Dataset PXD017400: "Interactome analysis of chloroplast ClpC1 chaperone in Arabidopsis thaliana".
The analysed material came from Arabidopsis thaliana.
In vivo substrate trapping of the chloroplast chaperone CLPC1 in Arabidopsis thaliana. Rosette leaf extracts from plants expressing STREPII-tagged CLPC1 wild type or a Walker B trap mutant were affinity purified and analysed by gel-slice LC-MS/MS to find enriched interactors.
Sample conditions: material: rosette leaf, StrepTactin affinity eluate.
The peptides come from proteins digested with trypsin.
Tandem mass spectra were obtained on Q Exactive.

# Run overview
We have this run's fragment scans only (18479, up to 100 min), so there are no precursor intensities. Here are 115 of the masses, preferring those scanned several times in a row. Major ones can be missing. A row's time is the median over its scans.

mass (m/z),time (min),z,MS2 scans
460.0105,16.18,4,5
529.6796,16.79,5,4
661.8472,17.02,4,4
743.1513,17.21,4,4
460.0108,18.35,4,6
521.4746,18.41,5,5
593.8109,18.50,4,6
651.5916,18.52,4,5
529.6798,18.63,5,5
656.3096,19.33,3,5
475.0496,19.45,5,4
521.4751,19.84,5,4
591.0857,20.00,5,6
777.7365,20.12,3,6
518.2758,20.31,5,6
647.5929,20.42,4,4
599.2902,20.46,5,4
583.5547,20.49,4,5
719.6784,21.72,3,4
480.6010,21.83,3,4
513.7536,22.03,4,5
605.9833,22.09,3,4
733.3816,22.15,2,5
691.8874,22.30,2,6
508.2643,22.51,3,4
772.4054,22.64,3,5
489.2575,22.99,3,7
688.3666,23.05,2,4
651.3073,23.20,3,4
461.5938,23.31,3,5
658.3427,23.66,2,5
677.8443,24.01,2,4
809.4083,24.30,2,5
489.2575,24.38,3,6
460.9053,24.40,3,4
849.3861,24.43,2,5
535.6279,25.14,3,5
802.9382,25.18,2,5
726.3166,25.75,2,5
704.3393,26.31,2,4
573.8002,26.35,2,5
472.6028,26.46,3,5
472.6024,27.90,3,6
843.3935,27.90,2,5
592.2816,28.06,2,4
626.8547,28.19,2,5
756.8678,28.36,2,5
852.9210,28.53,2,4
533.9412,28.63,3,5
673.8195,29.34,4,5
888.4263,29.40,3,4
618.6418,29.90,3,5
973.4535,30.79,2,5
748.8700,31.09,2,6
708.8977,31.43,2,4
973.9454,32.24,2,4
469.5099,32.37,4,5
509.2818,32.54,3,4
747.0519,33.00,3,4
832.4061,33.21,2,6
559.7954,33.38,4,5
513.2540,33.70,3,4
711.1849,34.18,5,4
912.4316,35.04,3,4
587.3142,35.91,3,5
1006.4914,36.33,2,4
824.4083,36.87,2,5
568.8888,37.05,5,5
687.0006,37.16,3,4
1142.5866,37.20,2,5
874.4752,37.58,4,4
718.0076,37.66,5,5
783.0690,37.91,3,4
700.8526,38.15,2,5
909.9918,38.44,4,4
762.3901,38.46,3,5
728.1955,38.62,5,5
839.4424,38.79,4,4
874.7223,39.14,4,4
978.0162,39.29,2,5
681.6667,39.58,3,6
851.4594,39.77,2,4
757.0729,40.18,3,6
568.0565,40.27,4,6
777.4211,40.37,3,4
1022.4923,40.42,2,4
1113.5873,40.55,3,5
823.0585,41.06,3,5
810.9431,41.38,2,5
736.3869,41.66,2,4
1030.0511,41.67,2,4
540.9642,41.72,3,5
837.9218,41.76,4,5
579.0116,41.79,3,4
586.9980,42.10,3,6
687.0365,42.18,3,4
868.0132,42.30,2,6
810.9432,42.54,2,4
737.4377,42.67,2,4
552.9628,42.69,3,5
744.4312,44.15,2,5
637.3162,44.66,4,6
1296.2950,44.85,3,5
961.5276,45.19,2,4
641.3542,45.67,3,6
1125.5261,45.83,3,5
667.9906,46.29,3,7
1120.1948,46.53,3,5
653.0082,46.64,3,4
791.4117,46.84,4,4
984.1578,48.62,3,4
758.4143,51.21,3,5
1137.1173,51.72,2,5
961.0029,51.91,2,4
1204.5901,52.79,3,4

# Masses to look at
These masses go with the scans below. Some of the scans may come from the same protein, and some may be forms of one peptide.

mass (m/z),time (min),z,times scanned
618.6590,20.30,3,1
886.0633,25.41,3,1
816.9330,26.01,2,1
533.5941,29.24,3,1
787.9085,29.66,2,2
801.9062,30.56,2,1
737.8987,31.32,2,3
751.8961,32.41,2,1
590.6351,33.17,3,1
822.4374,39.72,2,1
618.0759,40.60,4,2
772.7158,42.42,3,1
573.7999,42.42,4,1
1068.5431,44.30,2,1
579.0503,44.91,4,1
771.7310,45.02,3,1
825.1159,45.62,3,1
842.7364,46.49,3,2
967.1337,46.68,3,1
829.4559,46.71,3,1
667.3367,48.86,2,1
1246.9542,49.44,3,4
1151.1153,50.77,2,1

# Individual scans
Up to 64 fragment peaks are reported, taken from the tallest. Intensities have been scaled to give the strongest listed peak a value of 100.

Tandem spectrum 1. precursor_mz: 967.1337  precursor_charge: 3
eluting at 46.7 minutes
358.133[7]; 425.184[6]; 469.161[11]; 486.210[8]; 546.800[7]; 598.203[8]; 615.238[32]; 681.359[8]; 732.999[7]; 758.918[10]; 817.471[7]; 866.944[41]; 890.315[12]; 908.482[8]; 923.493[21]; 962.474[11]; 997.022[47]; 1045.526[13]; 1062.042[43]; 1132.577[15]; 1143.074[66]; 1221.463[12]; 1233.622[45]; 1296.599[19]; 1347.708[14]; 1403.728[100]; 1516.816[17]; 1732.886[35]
Peak annotations: y7 at 681.359 | y9 +NL at 908.482 | y11 +SH at 1132.577 | y12 +T at 1233.622 | y14 +GL at 1403.728 | y15 +I at 1516.816 | y15++ at 758.918 | y17 +SE at 1732.886 | y17++ at 866.944 | y18++ +L at 923.493 | y19++ +F at 997.022 | y21++ +YE at 1143.074 | b6 at 615.238 | b5-NH3 at 469.161 | b6-NH3 at 598.203 | b8-NH3 at 890.315 | NNE internal at 358.133
Proposed peptides:
1) [+42.0106]-GSANNEYEFLSEIGLTSHNLGSYVAGK (90%)

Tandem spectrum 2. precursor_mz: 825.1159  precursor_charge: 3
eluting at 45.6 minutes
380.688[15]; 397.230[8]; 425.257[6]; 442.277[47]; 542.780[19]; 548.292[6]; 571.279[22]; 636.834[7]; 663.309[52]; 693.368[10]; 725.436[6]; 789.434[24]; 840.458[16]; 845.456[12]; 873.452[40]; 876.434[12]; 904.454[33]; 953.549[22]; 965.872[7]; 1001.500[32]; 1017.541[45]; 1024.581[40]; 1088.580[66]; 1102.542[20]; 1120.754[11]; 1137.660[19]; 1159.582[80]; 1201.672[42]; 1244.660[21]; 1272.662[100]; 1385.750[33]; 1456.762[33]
Peak annotations: y4 at 442.277 | y7 +SM[+15.9949]I at 789.434 | y8 +D at 904.454 | y9 +I at 1017.541 | y10 +A at 1088.580 | y11 +I at 1201.672 | b5 at 663.309 | b6++ +P at 380.688 | b7 +L at 873.452 | b8 +Q at 1001.500 | b9 +T at 1102.542 | b10 +G at 1159.582 | b11 +L at 1272.662 | b11++ at 636.834 | b12 +I at 1385.750 | b12++ at 693.368 | b13 +A at 1456.762 | y4-NH3 at 425.257 | y7-CH4SO at 725.436 | y8-CH4SO at 840.458 | y9-CH4SO at 953.549 | y10-CH4SO at 1024.581 | y11-CH4SO at 1137.660 | b9-H2O++ at 542.780 | b10-H2O++ at 571.279 | a7 at 845.456 | a11 at 1244.660
Proposed peptides:
1) [+27.9949]-RSVYEPLQTGLIAIDSM[+15.9949]IPIGR (45%)
2) RS[+27.9949]VYEPLQTGLIAIDSM[+15.9949]IPIGR (35%)

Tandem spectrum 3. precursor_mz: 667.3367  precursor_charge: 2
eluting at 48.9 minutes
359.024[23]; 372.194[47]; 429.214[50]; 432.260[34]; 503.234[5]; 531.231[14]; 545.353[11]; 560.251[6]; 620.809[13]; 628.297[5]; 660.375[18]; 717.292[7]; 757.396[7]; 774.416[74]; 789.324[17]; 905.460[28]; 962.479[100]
Peak annotations: y3 +WVK at 432.260 | y4 +L at 545.353 | y5 +D at 660.375 | y6 +N at 774.416 | y7 +M at 905.460 | y8 +G at 962.479 | b3 +[-17.0265]-QFL at 372.194 | b4 +G at 429.214 | b5 +M at 560.251 | b7 +ND at 789.324 | y6-NH3 at 757.396
Proposed peptides:
1) [-17.0265]-QFLGMNDLWVK (99%)

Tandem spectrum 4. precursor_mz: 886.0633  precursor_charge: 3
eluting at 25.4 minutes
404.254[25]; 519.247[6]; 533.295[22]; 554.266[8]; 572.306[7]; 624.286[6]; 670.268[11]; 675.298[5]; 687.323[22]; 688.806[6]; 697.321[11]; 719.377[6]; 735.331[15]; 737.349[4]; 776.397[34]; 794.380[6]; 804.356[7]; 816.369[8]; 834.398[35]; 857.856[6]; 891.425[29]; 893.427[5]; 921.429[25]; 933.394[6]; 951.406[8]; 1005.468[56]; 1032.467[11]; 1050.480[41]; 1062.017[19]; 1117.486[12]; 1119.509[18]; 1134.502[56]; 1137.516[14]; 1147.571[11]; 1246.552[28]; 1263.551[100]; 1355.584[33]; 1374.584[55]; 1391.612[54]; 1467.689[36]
Peak annotations: y4 at 404.254 | y5 +E at 533.295 | y6 +W at 719.377 | y7 +G at 776.397 | y8 +D at 891.425 | y9 +N at 1005.468 | y10 +E at 1134.502 | y11 +E at 1263.551 | y12 +Q at 1391.612 | b5 at 572.306 | b7 +DF at 834.398 | b8 +S at 921.429 | b9 +E at 1050.480 | b10 +S at 1137.516 | b12++ +QQ at 697.321 | y10-NH3 at 1117.486 | y12-NH3 at 1374.584 | b9-H2O at 1032.467 | b10-H2O at 1119.509 | b11-H2O++ at 624.286 | b12-NH3++ at 688.806
Proposed peptides:
1) VSEKQDFSESQQEENDGWETVGK (99%)

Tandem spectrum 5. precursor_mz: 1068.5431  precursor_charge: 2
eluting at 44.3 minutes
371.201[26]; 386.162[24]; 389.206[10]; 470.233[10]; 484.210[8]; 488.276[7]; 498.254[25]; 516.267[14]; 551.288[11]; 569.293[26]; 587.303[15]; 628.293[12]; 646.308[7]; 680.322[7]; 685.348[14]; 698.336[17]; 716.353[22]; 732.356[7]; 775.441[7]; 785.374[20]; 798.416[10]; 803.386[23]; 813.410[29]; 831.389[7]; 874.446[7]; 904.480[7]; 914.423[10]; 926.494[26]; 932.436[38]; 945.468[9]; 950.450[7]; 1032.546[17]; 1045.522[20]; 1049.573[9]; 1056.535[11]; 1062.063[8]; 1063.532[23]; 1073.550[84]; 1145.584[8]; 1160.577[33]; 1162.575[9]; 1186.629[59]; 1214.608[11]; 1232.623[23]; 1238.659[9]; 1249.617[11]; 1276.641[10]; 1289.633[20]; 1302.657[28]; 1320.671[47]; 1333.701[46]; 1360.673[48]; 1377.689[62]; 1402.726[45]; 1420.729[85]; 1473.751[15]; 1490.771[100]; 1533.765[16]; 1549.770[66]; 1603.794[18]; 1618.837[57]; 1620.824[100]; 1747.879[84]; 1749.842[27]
Peak annotations: y3 +QLE at 389.206 | y5 +QE at 646.308 | y8 +EGI at 945.468 | y9 +K at 1073.550 | y10 +L at 1186.629 | y11 +F at 1333.701 | y12 +S at 1420.729 | y13 +E at 1549.770 | y14 +A at 1620.824 | y15 +E at 1749.842 | b5 at 516.267 | b6 +A at 587.303 | b7 +E at 716.353 | b8 +S at 803.386 | b9 +F at 950.450 | b10 +L at 1063.532 | b12 +KE at 1320.671 | b13 +G at 1377.689 | b14 +I at 1490.771 | b15 +Q at 1618.837 | b16 +E at 1747.879 | b16++ at 874.446 | y5-H2O at 628.293 | y9-NH3 at 1056.535 | y12-H2O at 1402.726 | y14-NH3 at 1603.794 | b5-H2O at 498.254 | b6-H2O at 569.293 | b7-H2O at 698.336 | b8-H2O at 785.374 | b9-H2O at 932.436 | b10-H2O at 1045.522 | b12-H2O at 1302.657 | b13-NH3 at 1360.673 | b14-NH3 at 1473.751 | a5 at 488.276
Proposed peptides:
1) TLTAEAESFLKEGIQEQLE (99%)

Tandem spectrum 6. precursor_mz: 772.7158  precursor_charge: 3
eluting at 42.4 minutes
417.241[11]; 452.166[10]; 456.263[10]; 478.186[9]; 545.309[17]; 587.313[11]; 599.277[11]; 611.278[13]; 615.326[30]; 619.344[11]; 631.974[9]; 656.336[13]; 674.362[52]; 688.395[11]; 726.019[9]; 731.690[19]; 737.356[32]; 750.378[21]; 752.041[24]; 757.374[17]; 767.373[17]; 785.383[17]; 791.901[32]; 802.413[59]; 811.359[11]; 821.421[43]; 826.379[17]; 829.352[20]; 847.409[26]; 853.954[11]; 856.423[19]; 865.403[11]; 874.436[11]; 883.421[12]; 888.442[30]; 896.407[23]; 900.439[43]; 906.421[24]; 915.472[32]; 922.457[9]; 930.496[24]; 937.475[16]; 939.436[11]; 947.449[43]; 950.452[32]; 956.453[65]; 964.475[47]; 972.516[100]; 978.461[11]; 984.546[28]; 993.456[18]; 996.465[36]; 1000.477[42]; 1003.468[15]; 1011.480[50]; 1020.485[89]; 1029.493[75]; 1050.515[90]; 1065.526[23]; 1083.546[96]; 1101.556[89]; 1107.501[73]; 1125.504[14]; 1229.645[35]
Peak annotations: y3 +LER at 417.241 | y4 +Q at 545.309 | y6 +QE at 802.413 | y7 +I at 915.472 | y8 +G at 972.516 | y9 +E at 1101.556 | y10 +K at 1229.645 | y10++ at 615.326 | y14++ at 865.403 | b6 at 587.313 | b17++ at 950.452 | y5-H2O at 656.336 | y6-NH3 at 785.383 | y9-H2O at 1083.546 | y14-H2O++ at 856.423 | y16-H2O++ at 956.453
Proposed peptides:
1) TLTAEAESFLKEGIQEQLER and an aluminium ion in place of three protons (+23.958 Da), position not fixed by the fragments (40%)

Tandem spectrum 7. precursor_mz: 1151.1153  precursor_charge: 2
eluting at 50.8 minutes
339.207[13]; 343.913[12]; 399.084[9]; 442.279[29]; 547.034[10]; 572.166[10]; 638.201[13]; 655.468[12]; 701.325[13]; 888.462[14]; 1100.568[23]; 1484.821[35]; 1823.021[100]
Peak annotations: no ion series assigned
Proposed peptides: unassigned

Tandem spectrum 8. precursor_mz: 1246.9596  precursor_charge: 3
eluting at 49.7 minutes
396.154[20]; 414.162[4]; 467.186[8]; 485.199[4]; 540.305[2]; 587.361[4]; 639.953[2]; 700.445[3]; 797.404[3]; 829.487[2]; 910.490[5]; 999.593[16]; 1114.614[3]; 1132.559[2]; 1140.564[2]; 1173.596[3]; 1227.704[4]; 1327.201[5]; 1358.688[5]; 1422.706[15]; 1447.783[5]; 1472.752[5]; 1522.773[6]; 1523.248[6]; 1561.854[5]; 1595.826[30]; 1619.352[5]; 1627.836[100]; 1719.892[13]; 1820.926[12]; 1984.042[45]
Peak annotations: y5 at 587.361 | y6 +I at 700.445 | y7 +E at 829.487 | y9 +GL at 999.593 | y10 +D at 1114.614 | y11 +L at 1227.704 | y13 +GY at 1447.783 | y16 +GTN at 1719.892 | y17 +T at 1820.926 | y25++ at 1422.706 | y27++ +TV at 1522.773 | y29++ +PL at 1627.836 | b4 at 414.162 | b5 +A at 485.199 | y29-CH4SO++ at 1595.826 | b4-H2O at 396.154 | b5-H2O at 467.186 | PLTVE internal at 540.305
Proposed peptides:
1) [-17.0265]-QSQSAPLTVEEQIM[+15.9949]TIYTGTNGYLDGLEIGQVRK (90%)

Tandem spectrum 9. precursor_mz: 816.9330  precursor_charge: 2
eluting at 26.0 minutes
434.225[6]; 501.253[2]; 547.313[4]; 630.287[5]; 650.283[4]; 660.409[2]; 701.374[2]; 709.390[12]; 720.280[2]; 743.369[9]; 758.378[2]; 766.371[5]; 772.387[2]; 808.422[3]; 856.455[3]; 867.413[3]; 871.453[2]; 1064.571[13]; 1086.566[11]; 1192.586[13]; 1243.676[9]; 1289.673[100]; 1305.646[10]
Peak annotations: y4 at 434.225 | y5 +I at 547.313 | y9 at 1064.571 | y11 +PQ at 1289.673 | y12++ +K at 709.390 | b9 at 1086.566 | p-NH3++ at 808.422 | PQFQE internal at 630.287
Proposed peptides:
1) TNKPQFQEIIAS[+27.9949]TK (20%)
2) TNKPQFQEIIAST[+27.9949]K (15%)

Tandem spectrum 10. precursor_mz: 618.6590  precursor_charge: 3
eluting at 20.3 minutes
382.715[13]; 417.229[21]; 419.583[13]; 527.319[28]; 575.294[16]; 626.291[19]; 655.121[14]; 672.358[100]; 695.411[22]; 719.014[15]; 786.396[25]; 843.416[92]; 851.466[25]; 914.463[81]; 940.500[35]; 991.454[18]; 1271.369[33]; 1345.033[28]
Peak annotations: y5 at 575.294 | y6 +P at 672.358 | y7 +N at 786.396 | y8 +G at 843.416 | y9 +A at 914.463 | b5 at 527.319 | b7 +PA at 695.411 | b10 +SSA at 940.500 | b8-H2O++ at 382.715 | b9-H2O at 851.466
Proposed peptides:
1) KIVEGPASSAAGNPDEIAK (90%)

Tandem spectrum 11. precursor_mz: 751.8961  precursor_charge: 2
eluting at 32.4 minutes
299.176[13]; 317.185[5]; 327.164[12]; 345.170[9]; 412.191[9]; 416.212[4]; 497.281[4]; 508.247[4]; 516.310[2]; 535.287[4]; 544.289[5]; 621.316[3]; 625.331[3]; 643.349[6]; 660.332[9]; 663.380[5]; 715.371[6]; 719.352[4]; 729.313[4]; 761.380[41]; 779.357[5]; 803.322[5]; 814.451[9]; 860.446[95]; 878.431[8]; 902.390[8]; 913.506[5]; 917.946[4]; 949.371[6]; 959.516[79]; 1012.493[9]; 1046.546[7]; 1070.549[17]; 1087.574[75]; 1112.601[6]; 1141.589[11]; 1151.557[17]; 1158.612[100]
Peak annotations: y5 at 660.332 | y6 +T at 761.380 | y7 +V at 860.446 | y8 +V at 959.516 | y9 +Q at 1087.574 | y9++ at 544.289 | y10 +A at 1158.612 | b5 at 416.212 | y9-NH3 at 1070.549 | y9-H2O++ at 535.287 | y10-NH3 at 1141.589 | b4-H2O at 327.164 | b7-H2O at 625.331
Proposed peptides:
1) ASSVAQVVTS[+27.9949]LQER (35%)

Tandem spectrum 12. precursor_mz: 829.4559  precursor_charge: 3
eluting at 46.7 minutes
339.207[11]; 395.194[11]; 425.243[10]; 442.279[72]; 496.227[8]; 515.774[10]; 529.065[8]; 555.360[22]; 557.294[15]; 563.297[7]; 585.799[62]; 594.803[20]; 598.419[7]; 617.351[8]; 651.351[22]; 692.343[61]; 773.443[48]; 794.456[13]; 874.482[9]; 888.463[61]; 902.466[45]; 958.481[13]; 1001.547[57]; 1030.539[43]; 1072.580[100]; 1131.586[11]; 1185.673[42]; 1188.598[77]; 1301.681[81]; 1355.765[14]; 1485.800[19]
Peak annotations: y4 at 442.279 | y5 +I at 555.360 | y7 +SM at 773.443 | y8 +D at 888.463 | y9 +I at 1001.547 | y10 +A at 1072.580 | y11 +I at 1185.673 | y13 +GL at 1355.765 | b4 at 563.297 | b5 +E at 692.343 | b6++ +P at 395.194 | b7 +L at 902.466 | b8 +Q at 1030.539 | b8++ at 515.774 | b9 +T at 1131.586 | b10 +G at 1188.598 | b10++ at 594.803 | b11 +L at 1301.681 | b11++ at 651.351 | b13 +IA at 1485.800 | y4-NH3 at 425.243 | b9-H2O++ at 557.294 | b10-H2O++ at 585.799 | a7 at 874.482
Proposed peptides:
1) [+57.0215]-RSVYEPLQTGLIAIDSMIPIGR (55%)
2) RSVYE[+57.0215]PLQTGLIAIDSMIPIGR (10%)

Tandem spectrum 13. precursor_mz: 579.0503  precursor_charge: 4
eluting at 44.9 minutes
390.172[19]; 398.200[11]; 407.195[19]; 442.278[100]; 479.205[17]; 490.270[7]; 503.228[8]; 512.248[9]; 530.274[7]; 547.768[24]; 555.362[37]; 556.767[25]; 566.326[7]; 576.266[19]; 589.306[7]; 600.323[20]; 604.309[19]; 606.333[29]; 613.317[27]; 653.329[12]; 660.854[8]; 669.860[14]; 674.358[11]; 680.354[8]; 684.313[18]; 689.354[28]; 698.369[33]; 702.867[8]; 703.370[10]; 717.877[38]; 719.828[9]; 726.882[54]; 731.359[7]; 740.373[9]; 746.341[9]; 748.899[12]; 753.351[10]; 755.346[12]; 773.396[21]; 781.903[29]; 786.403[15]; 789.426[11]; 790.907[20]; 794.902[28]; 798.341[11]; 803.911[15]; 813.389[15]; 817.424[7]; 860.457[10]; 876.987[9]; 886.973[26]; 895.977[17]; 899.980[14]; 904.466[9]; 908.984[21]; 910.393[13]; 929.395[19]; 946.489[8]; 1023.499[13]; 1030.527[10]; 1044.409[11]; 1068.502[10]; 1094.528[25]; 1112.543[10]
Peak annotations: y4 at 442.278 | y5 +I at 555.362 | y7 +SM[+15.9949] at 789.426 | y10 +AID[+23.9581] at 1112.543 | y10++ at 556.767 | y11++ +I at 613.317 | y12++ +L at 669.860 | y13++ +G at 698.369 | y14++ +T at 748.899 | b5 at 576.266 | b6 +L at 689.354 | b7 +Q at 817.424 | y8-H2O at 910.393 | y9-H2O at 1023.499 | y9-H2O++ at 512.248 | y10-H2O at 1094.528 | y10-H2O++ at 547.768 | y11-H2O++ at 604.309 | y12-H2O++ at 660.854 | y14-NH3++ at 740.373 | y15-H2O++ at 803.911 | y16-H2O++ at 860.457 | y17-H2O++ at 908.984
Proposed peptides:
1) SVYEPLQTGLIAIDSM[+15.9949]IPIGR with an aluminium ion in place of three protons (+23.958 Da) (unlocalised) (90%)

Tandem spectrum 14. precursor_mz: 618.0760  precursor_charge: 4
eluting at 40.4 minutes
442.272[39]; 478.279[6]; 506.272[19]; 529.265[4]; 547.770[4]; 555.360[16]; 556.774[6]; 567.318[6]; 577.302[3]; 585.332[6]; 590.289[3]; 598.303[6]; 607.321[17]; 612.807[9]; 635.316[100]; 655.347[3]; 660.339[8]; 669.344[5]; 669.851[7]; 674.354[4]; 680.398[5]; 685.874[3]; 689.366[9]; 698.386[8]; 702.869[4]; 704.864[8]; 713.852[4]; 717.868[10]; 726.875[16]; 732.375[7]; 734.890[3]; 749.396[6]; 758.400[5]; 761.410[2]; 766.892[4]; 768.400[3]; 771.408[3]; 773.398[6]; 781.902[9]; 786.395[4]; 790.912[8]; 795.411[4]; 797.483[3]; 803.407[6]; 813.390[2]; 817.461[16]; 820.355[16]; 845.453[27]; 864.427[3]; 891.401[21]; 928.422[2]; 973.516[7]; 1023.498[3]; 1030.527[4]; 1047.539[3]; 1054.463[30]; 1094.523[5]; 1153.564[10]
Peak annotations: y4 at 442.272 | y5 +I at 555.360 | y8 +D[+23.9581]SM[+15.9949] at 928.422 | y10++ +AI at 556.774 | y12++ +LI at 669.851 | b4 at 506.272 | b5 +E at 635.316 | b6 +P at 732.375 | b7 +L at 845.453 | b8 +Q at 973.516 | y7-H2O at 771.408 | y9-H2O at 1023.498 | y10-H2O at 1094.523 | y10-H2O++ at 547.770 | y13-H2O++ at 689.366 | b9-NH3++ at 529.265 | a4 at 478.279 | a5 at 607.321 | a7 at 817.461
Proposed peptides:
1) RSVYEPLQTGLIAIDSM[+15.9949]IPIGR and an aluminium ion in place of three protons (+23.958 Da), position not fixed by the fragments (40%)

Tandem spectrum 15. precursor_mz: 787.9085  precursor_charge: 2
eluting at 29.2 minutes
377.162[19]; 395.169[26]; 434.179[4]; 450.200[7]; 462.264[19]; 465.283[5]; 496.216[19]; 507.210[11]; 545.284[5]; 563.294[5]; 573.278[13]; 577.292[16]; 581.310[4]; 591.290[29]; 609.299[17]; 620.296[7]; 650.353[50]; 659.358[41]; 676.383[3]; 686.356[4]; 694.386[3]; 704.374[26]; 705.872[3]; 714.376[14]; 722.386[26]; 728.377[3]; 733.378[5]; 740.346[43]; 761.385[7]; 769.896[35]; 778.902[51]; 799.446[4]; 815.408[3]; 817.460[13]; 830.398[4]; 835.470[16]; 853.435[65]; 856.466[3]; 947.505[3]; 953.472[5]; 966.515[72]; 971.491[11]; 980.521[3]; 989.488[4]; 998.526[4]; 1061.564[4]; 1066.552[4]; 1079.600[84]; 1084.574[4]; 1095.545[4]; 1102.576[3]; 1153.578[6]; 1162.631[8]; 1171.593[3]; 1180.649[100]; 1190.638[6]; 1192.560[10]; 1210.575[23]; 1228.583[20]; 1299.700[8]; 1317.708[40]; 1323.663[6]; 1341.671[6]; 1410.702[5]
Peak annotations: y6 at 740.346 | y7 +I at 853.435 | y8 +I at 966.515 | y9 +L at 1079.600 | y10 +T at 1180.649 | y11 +H at 1317.708 | y11++ at 659.358 | b3 +EQH at 395.169 | b4 +T at 496.216 | b5 +L at 609.299 | b6 +I at 722.386 | b7 +I at 835.470 | b8 +Y at 998.526 | b10 +DD at 1228.583 | b11 +L at 1341.671 | y10-H2O at 1162.631 | y11-H2O at 1299.700 | y11-H2O++ at 650.353 | y12-H2O++ at 714.376 | b3-H2O at 377.162 | b5-H2O at 591.290 | b6-H2O at 704.374 | b7-H2O at 817.460 | b8-H2O at 980.521 | b9-H2O at 1095.545 | b10-H2O at 1210.575 | b11-H2O at 1323.663 | b12-H2O at 1410.702 | a5 at 581.310 | a6 at 694.386 | p-H2O++ at 778.902 | HTLI internal at 465.283 | IYDD internal at 507.210
Proposed peptides:
1) EQHTLIIYDDLSK (99%)

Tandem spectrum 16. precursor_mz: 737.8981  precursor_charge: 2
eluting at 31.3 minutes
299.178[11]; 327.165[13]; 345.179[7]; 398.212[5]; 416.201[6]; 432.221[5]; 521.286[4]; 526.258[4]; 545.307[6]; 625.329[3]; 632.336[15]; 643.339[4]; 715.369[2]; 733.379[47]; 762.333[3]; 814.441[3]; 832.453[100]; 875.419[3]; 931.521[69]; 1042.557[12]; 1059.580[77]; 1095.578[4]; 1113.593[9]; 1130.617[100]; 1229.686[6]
Peak annotations: y3 +QER at 432.221 | y4 +L at 545.307 | y5 +S at 632.336 | y6 +T at 733.379 | y7 +V at 832.453 | y8 +V at 931.521 | y9 +Q at 1059.580 | y10 +A at 1130.617 | y11 +V at 1229.686 | b4 at 345.179 | b7 +AQV at 643.339 | y6-H2O at 715.369 | y7-H2O at 814.441 | y9-NH3 at 1042.557 | y9-H2O++ at 521.286 | y10-NH3 at 1113.593 | b4-H2O at 327.165 | b6-H2O at 526.258 | b7-H2O at 625.329
Proposed peptides:
1) ASSVAQVVTSLQER (99%)

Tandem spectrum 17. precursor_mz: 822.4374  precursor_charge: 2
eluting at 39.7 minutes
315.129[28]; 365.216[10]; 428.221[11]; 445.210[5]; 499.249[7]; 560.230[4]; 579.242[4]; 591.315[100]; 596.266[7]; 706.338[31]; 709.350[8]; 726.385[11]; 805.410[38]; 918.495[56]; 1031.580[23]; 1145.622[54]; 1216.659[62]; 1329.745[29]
Peak annotations: y3 +FAK at 365.216 | y5 +PE at 591.315 | y6 +D at 706.338 | y7 +V at 805.410 | y8 +L at 918.495 | y9 +L at 1031.580 | y10 +N at 1145.622 | y11 +A at 1216.659 | y12 +L at 1329.745 | b3 +NAE at 315.129 | b5 +LA at 499.249 | b7 +NL at 726.385 | b6-NH3 at 596.266 | b7-NH3 at 709.350 | PEFA internal at 445.210
Proposed peptides:
1) NAELANLLVDPEFAK (99%)

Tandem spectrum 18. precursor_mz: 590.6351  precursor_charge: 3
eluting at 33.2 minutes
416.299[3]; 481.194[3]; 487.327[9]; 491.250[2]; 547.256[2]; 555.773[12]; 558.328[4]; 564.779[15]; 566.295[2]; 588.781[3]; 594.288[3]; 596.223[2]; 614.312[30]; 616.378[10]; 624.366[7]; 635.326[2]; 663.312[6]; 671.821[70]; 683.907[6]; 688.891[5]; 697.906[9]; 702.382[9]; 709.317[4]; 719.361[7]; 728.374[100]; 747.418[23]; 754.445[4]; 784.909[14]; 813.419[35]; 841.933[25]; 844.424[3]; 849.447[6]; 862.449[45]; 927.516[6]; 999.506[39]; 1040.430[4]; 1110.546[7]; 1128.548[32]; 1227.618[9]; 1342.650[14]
Peak annotations: y3 +LKR at 416.299 | y5 +EA at 616.378 | y6 +M at 747.418 | y7 +D at 862.449 | y8 +H at 999.506 | y9 +E at 1128.548 | y9++ at 564.779 | y10 +V at 1227.618 | y10++ at 614.312 | y11 +D at 1342.650 | y11++ at 671.821 | y12++ +L at 728.374 | y13++ +L at 784.909 | y14++ +G at 813.419 | y15++ +G at 841.933 | y8-H2O++ at 491.250 | y9-H2O at 1110.546 | y9-H2O++ at 555.773 | y11-NH3++ at 663.312 | y12-H2O++ at 719.361
Proposed peptides:
1) SGGLLDVEHDMEALKR (99%)

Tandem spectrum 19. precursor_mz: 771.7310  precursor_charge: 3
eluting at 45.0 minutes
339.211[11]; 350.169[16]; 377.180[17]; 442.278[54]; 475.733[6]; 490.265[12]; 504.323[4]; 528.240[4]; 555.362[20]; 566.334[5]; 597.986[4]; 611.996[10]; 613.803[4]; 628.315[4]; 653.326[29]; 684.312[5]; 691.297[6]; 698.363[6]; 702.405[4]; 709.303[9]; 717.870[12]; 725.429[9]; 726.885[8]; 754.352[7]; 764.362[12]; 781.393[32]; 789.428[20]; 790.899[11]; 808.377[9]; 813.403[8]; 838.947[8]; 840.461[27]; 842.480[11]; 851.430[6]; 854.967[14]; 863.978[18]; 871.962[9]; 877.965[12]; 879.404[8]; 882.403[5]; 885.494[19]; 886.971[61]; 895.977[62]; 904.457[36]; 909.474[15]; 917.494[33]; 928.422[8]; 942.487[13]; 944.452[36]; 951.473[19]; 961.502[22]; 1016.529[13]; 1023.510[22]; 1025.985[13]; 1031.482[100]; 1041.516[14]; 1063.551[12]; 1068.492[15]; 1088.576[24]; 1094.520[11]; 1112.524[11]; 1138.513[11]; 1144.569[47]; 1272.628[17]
The same neutral mass as scan 13, in a different charge state and at about the same time. The peaks in common include scan 13's y4, y5, y7, y10 and y13++.
Peak annotations: y4 at 442.278 | y5 +I at 555.362 | y6 +M[+15.9949] at 702.405 | y7 +S at 789.428 | y8 +D[+23.9581] at 928.422 | y9 +I at 1041.516 | y10 +A at 1112.524 | y13++ +GLI at 698.363 | b3 +SVY at 350.169 | b10 at 1088.576 | y7-CH4SO at 725.429 | y10-H2O at 1094.520 | y17-NH3++ at 909.474
Proposed peptides:
1) SVYEPLQTGLIAIDSM[+15.9949]IPIGR with an aluminium ion in place of three protons (+23.958 Da) (unlocalised) (90%)

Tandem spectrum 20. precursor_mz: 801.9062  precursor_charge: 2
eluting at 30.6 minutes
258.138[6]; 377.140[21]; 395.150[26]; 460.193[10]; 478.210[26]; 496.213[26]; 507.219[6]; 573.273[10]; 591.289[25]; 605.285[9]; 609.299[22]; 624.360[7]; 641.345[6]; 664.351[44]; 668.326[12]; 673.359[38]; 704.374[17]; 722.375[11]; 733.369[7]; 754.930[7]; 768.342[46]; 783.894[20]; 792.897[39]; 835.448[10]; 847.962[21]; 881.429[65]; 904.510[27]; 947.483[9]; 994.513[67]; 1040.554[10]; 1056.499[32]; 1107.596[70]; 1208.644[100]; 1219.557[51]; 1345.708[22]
Relative to scan 15, this peptide measures about 28.00 Da heavier. Recurring here: that scan's b4, b5 and b6. Moved by the same mass: scan 15's y6 to 768.342, y7 to 881.429, y8 to 994.513, y9 to 1107.596, y10 to 1208.644.
Peak annotations: y5 at 605.285 | y6 +Y at 768.342 | y7 +I at 881.429 | y8 +I at 994.513 | y9 +L at 1107.596 | y10 +T at 1208.644 | y11 +H at 1345.708 | y11++ at 673.359 | b4 at 496.213 | b5 +L at 609.299 | b6 +I at 722.375 | y11-H2O++ at 664.351 | b4-H2O at 478.210 | b5-H2O at 591.289 | b6-H2O at 704.374 | p-H2O++ at 792.897
Proposed peptides:
1) EQHTLIIYDDLS[+27.9949]K (85%)

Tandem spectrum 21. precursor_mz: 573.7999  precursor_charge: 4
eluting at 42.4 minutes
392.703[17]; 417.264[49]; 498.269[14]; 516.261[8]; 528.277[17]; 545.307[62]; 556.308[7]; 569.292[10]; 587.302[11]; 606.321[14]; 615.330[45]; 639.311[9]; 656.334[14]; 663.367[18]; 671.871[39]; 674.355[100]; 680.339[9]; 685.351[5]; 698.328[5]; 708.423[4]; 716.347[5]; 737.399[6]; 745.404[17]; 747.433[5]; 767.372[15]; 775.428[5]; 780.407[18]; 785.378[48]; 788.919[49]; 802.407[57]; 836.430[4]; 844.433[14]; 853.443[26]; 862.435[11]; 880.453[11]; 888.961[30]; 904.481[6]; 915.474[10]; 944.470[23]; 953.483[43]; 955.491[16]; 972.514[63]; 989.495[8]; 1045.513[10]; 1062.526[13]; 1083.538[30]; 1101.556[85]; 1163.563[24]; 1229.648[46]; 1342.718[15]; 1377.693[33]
Relative to scan 5, the neutral mass is about 156.10 Da heavier. Recurring here: scan 5's b5, b6, b7 and b13. Shifted by that mass: scan 5's y3 to 545.307 (y4 here), y5 to 802.407 (y6 here), y8 to 1101.556 (y9 here), y9 to 1229.648 (y10 here).
Peak annotations: y4 at 545.307 | y5 +E at 674.355 | y6 +Q at 802.407 | y8 +GI at 972.514 | y9 +E at 1101.556 | y10 +K at 1229.648 | y10++ at 615.330 | y11++ +L at 671.871 | y12++ +F at 745.404 | y13++ +S at 788.919 | y14++ +E at 853.443 | y14+++ at 569.292 | y15++ +A at 888.961 | y16++ +E at 953.483 | b5 at 516.261 | b6 +A at 587.302 | b7 +E at 716.347 | b13 at 1377.693 | y4-NH3 at 528.277 | y5-H2O at 656.334 | y6-H2O++ at 392.703 | y8-NH3 at 955.491 | y9-H2O at 1083.538 | y10-H2O++ at 606.321 | y13-NH3++ at 780.407 | y14-H2O++ at 844.433 | y15-NH3++ at 880.453 | y16-H2O++ at 944.470 | b7-H2O at 698.328 | b8-H2O at 785.378 | b10-H2O at 1045.513 | b13-H2O++ at 680.339
Proposed peptides:
1) TLTAEAESFLKEGIQEQLER (99%)

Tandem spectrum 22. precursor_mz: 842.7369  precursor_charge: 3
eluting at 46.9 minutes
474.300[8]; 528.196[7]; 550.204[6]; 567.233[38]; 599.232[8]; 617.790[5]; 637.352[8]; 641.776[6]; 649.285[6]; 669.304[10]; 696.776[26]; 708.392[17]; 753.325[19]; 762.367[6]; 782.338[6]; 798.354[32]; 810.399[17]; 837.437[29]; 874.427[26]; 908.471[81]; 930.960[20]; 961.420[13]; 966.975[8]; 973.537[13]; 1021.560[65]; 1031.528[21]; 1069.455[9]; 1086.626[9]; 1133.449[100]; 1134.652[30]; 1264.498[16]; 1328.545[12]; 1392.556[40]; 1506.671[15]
Peak annotations: y4 at 474.300 | y5 +Y at 637.352 | y6 +A at 708.392 | y7 +E at 837.437 | y8 +A at 908.471 | y9 +I at 1021.560 | y10 +L at 1134.652 | b6 at 669.304 | b7 +E at 798.354 | b8 +Y at 961.420 | b10 +GD at 1133.449 | b10++ at 567.233 | b11 +M at 1264.498 | b12 +Q at 1392.556 | b12++ at 696.776 | b13++ +L at 753.325 | b10-CH4SO at 1069.455
Proposed peptides:
1) M[+15.9949]VHN[+0.9840]GIEYGDMQLIAEAYDVLK (90%)

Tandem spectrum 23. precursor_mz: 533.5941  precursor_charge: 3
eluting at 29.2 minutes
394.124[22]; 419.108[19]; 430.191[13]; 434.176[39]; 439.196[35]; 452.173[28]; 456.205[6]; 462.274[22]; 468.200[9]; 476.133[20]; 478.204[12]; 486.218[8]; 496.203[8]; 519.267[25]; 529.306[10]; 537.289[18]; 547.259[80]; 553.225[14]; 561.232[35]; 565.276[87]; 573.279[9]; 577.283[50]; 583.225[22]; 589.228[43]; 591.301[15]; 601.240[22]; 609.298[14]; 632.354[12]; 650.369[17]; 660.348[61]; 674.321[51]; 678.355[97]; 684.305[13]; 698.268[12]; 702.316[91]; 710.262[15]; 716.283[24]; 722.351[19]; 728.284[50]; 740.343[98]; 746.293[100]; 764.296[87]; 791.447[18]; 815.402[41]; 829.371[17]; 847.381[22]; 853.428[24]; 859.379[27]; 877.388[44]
Peak annotations: y4 at 486.218 | y5 +D at 601.240 | y6 +Y at 764.296 | y7 +I at 877.388 | y7++ at 439.196 | b5 at 609.298 | y4-H2O at 468.200 | y5-H2O at 583.225 | y6-H2O at 746.293 | y7-H2O at 859.379 | y7-H2O++ at 430.191 | b4-H2O at 478.204
Proposed peptides:
1) EQHTLIIYDDLSK plus an aluminium ion in place of three protons (+23.958 Da), site not determined (40%)

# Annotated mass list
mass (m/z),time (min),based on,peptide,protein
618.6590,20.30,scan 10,KIVEGPASSAAGNPDEIAK,PFP-BETA1
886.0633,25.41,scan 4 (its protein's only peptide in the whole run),VSEKQDFSESQQEENDGWETVGK,Putative serine protease-like protein (Q8RWB6) (rests on one peptide)
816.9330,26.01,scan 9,TNKPQFQEIIAS[+27.9949]TK (only a guess),"atpA, if the peptide is right"
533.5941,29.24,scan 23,"EQHTLIIYDDLSK plus an aluminium ion in place of three protons (+23.958 Da), site not determined (only a guess)","atpA, if the peptide is right"
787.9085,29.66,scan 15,EQHTLIIYDDLSK,atpA
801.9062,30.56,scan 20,EQHTLIIYDDLS[+27.9949]K,atpA
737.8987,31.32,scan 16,ASSVAQVVTSLQER,atpA
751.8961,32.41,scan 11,ASSVAQVVTS[+27.9949]LQER (only a guess),"atpA, if the peptide is right"
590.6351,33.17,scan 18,SGGLLDVEHDMEALKR,TS1
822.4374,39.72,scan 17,NAELANLLVDPEFAK,PGD2
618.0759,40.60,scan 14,RSVYEPLQTGLIAIDSM[+15.9949]IPIGR with an aluminium ion in place of three protons (+23.958 Da) (unlocalised) (only a guess),"atpA, if the peptide is right"
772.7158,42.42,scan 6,TLTAEAESFLKEGIQEQLER + an aluminium ion in place of three protons (+23.958 Da) (site open) (only a guess),"atpA, if the peptide is right"
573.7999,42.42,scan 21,TLTAEAESFLKEGIQEQLER,atpA
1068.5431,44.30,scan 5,TLTAEAESFLKEGIQEQLE,atpA
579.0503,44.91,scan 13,"SVYEPLQTGLIAIDSM[+15.9949]IPIGR and an aluminium ion in place of three protons (+23.958 Da), position not fixed by the fragments",atpA
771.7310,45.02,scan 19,"SVYEPLQTGLIAIDSM[+15.9949]IPIGR, carrying an aluminium ion in place of three protons (+23.958 Da) at an undetermined site",atpA
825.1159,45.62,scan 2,[+27.9949]-RSVYEPLQTGLIAIDSM[+15.9949]IPIGR (only a guess),"atpA, if the peptide is right"
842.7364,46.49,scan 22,M[+15.9949]VHN[+0.9840]GIEYGDMQLIAEAYDVLK,PGD2
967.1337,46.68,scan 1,[+42.0106]-GSANNEYEFLSEIGLTSHNLGSYVAGK,ALDH7B4
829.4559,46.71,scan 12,[+57.0215]-RSVYEPLQTGLIAIDSMIPIGR (uncertain),"atpA, if the peptide is right"
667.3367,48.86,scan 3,[-17.0265]-QFLGMNDLWVK,TS1
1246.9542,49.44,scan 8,[-17.0265]-QSQSAPLTVEEQIM[+15.9949]TIYTGTNGYLDGLEIGQVRK,atpA
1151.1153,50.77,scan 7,not assigned,-

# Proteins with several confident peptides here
- Scans 3 and 18: 2 peptides of Threonine synthase 1, chloroplastic (TS1, Q9S7B5). These scans cover residues 107-122 and 182-192 of its 526 residues.
- Scans 5, 8, 13, 15, 16, 19, 20 and 21: 6 peptides of ATP synthase subunit alpha, chloroplastic (atpA, P56757). These scans cover residues 142-162, 203-216, 254-266, 423-456 and 481-500 of its 507 residues. Scans 2, 6, 9, 11, 12, 14 and 23 may belong here too.
- Scans 17 and 22: 2 peptides of 6-phosphogluconate dehydrogenase, decarboxylating 2 (PGD2, Q9FWA3). These scans cover residues 189-210 and 392-406 of its 486 residues.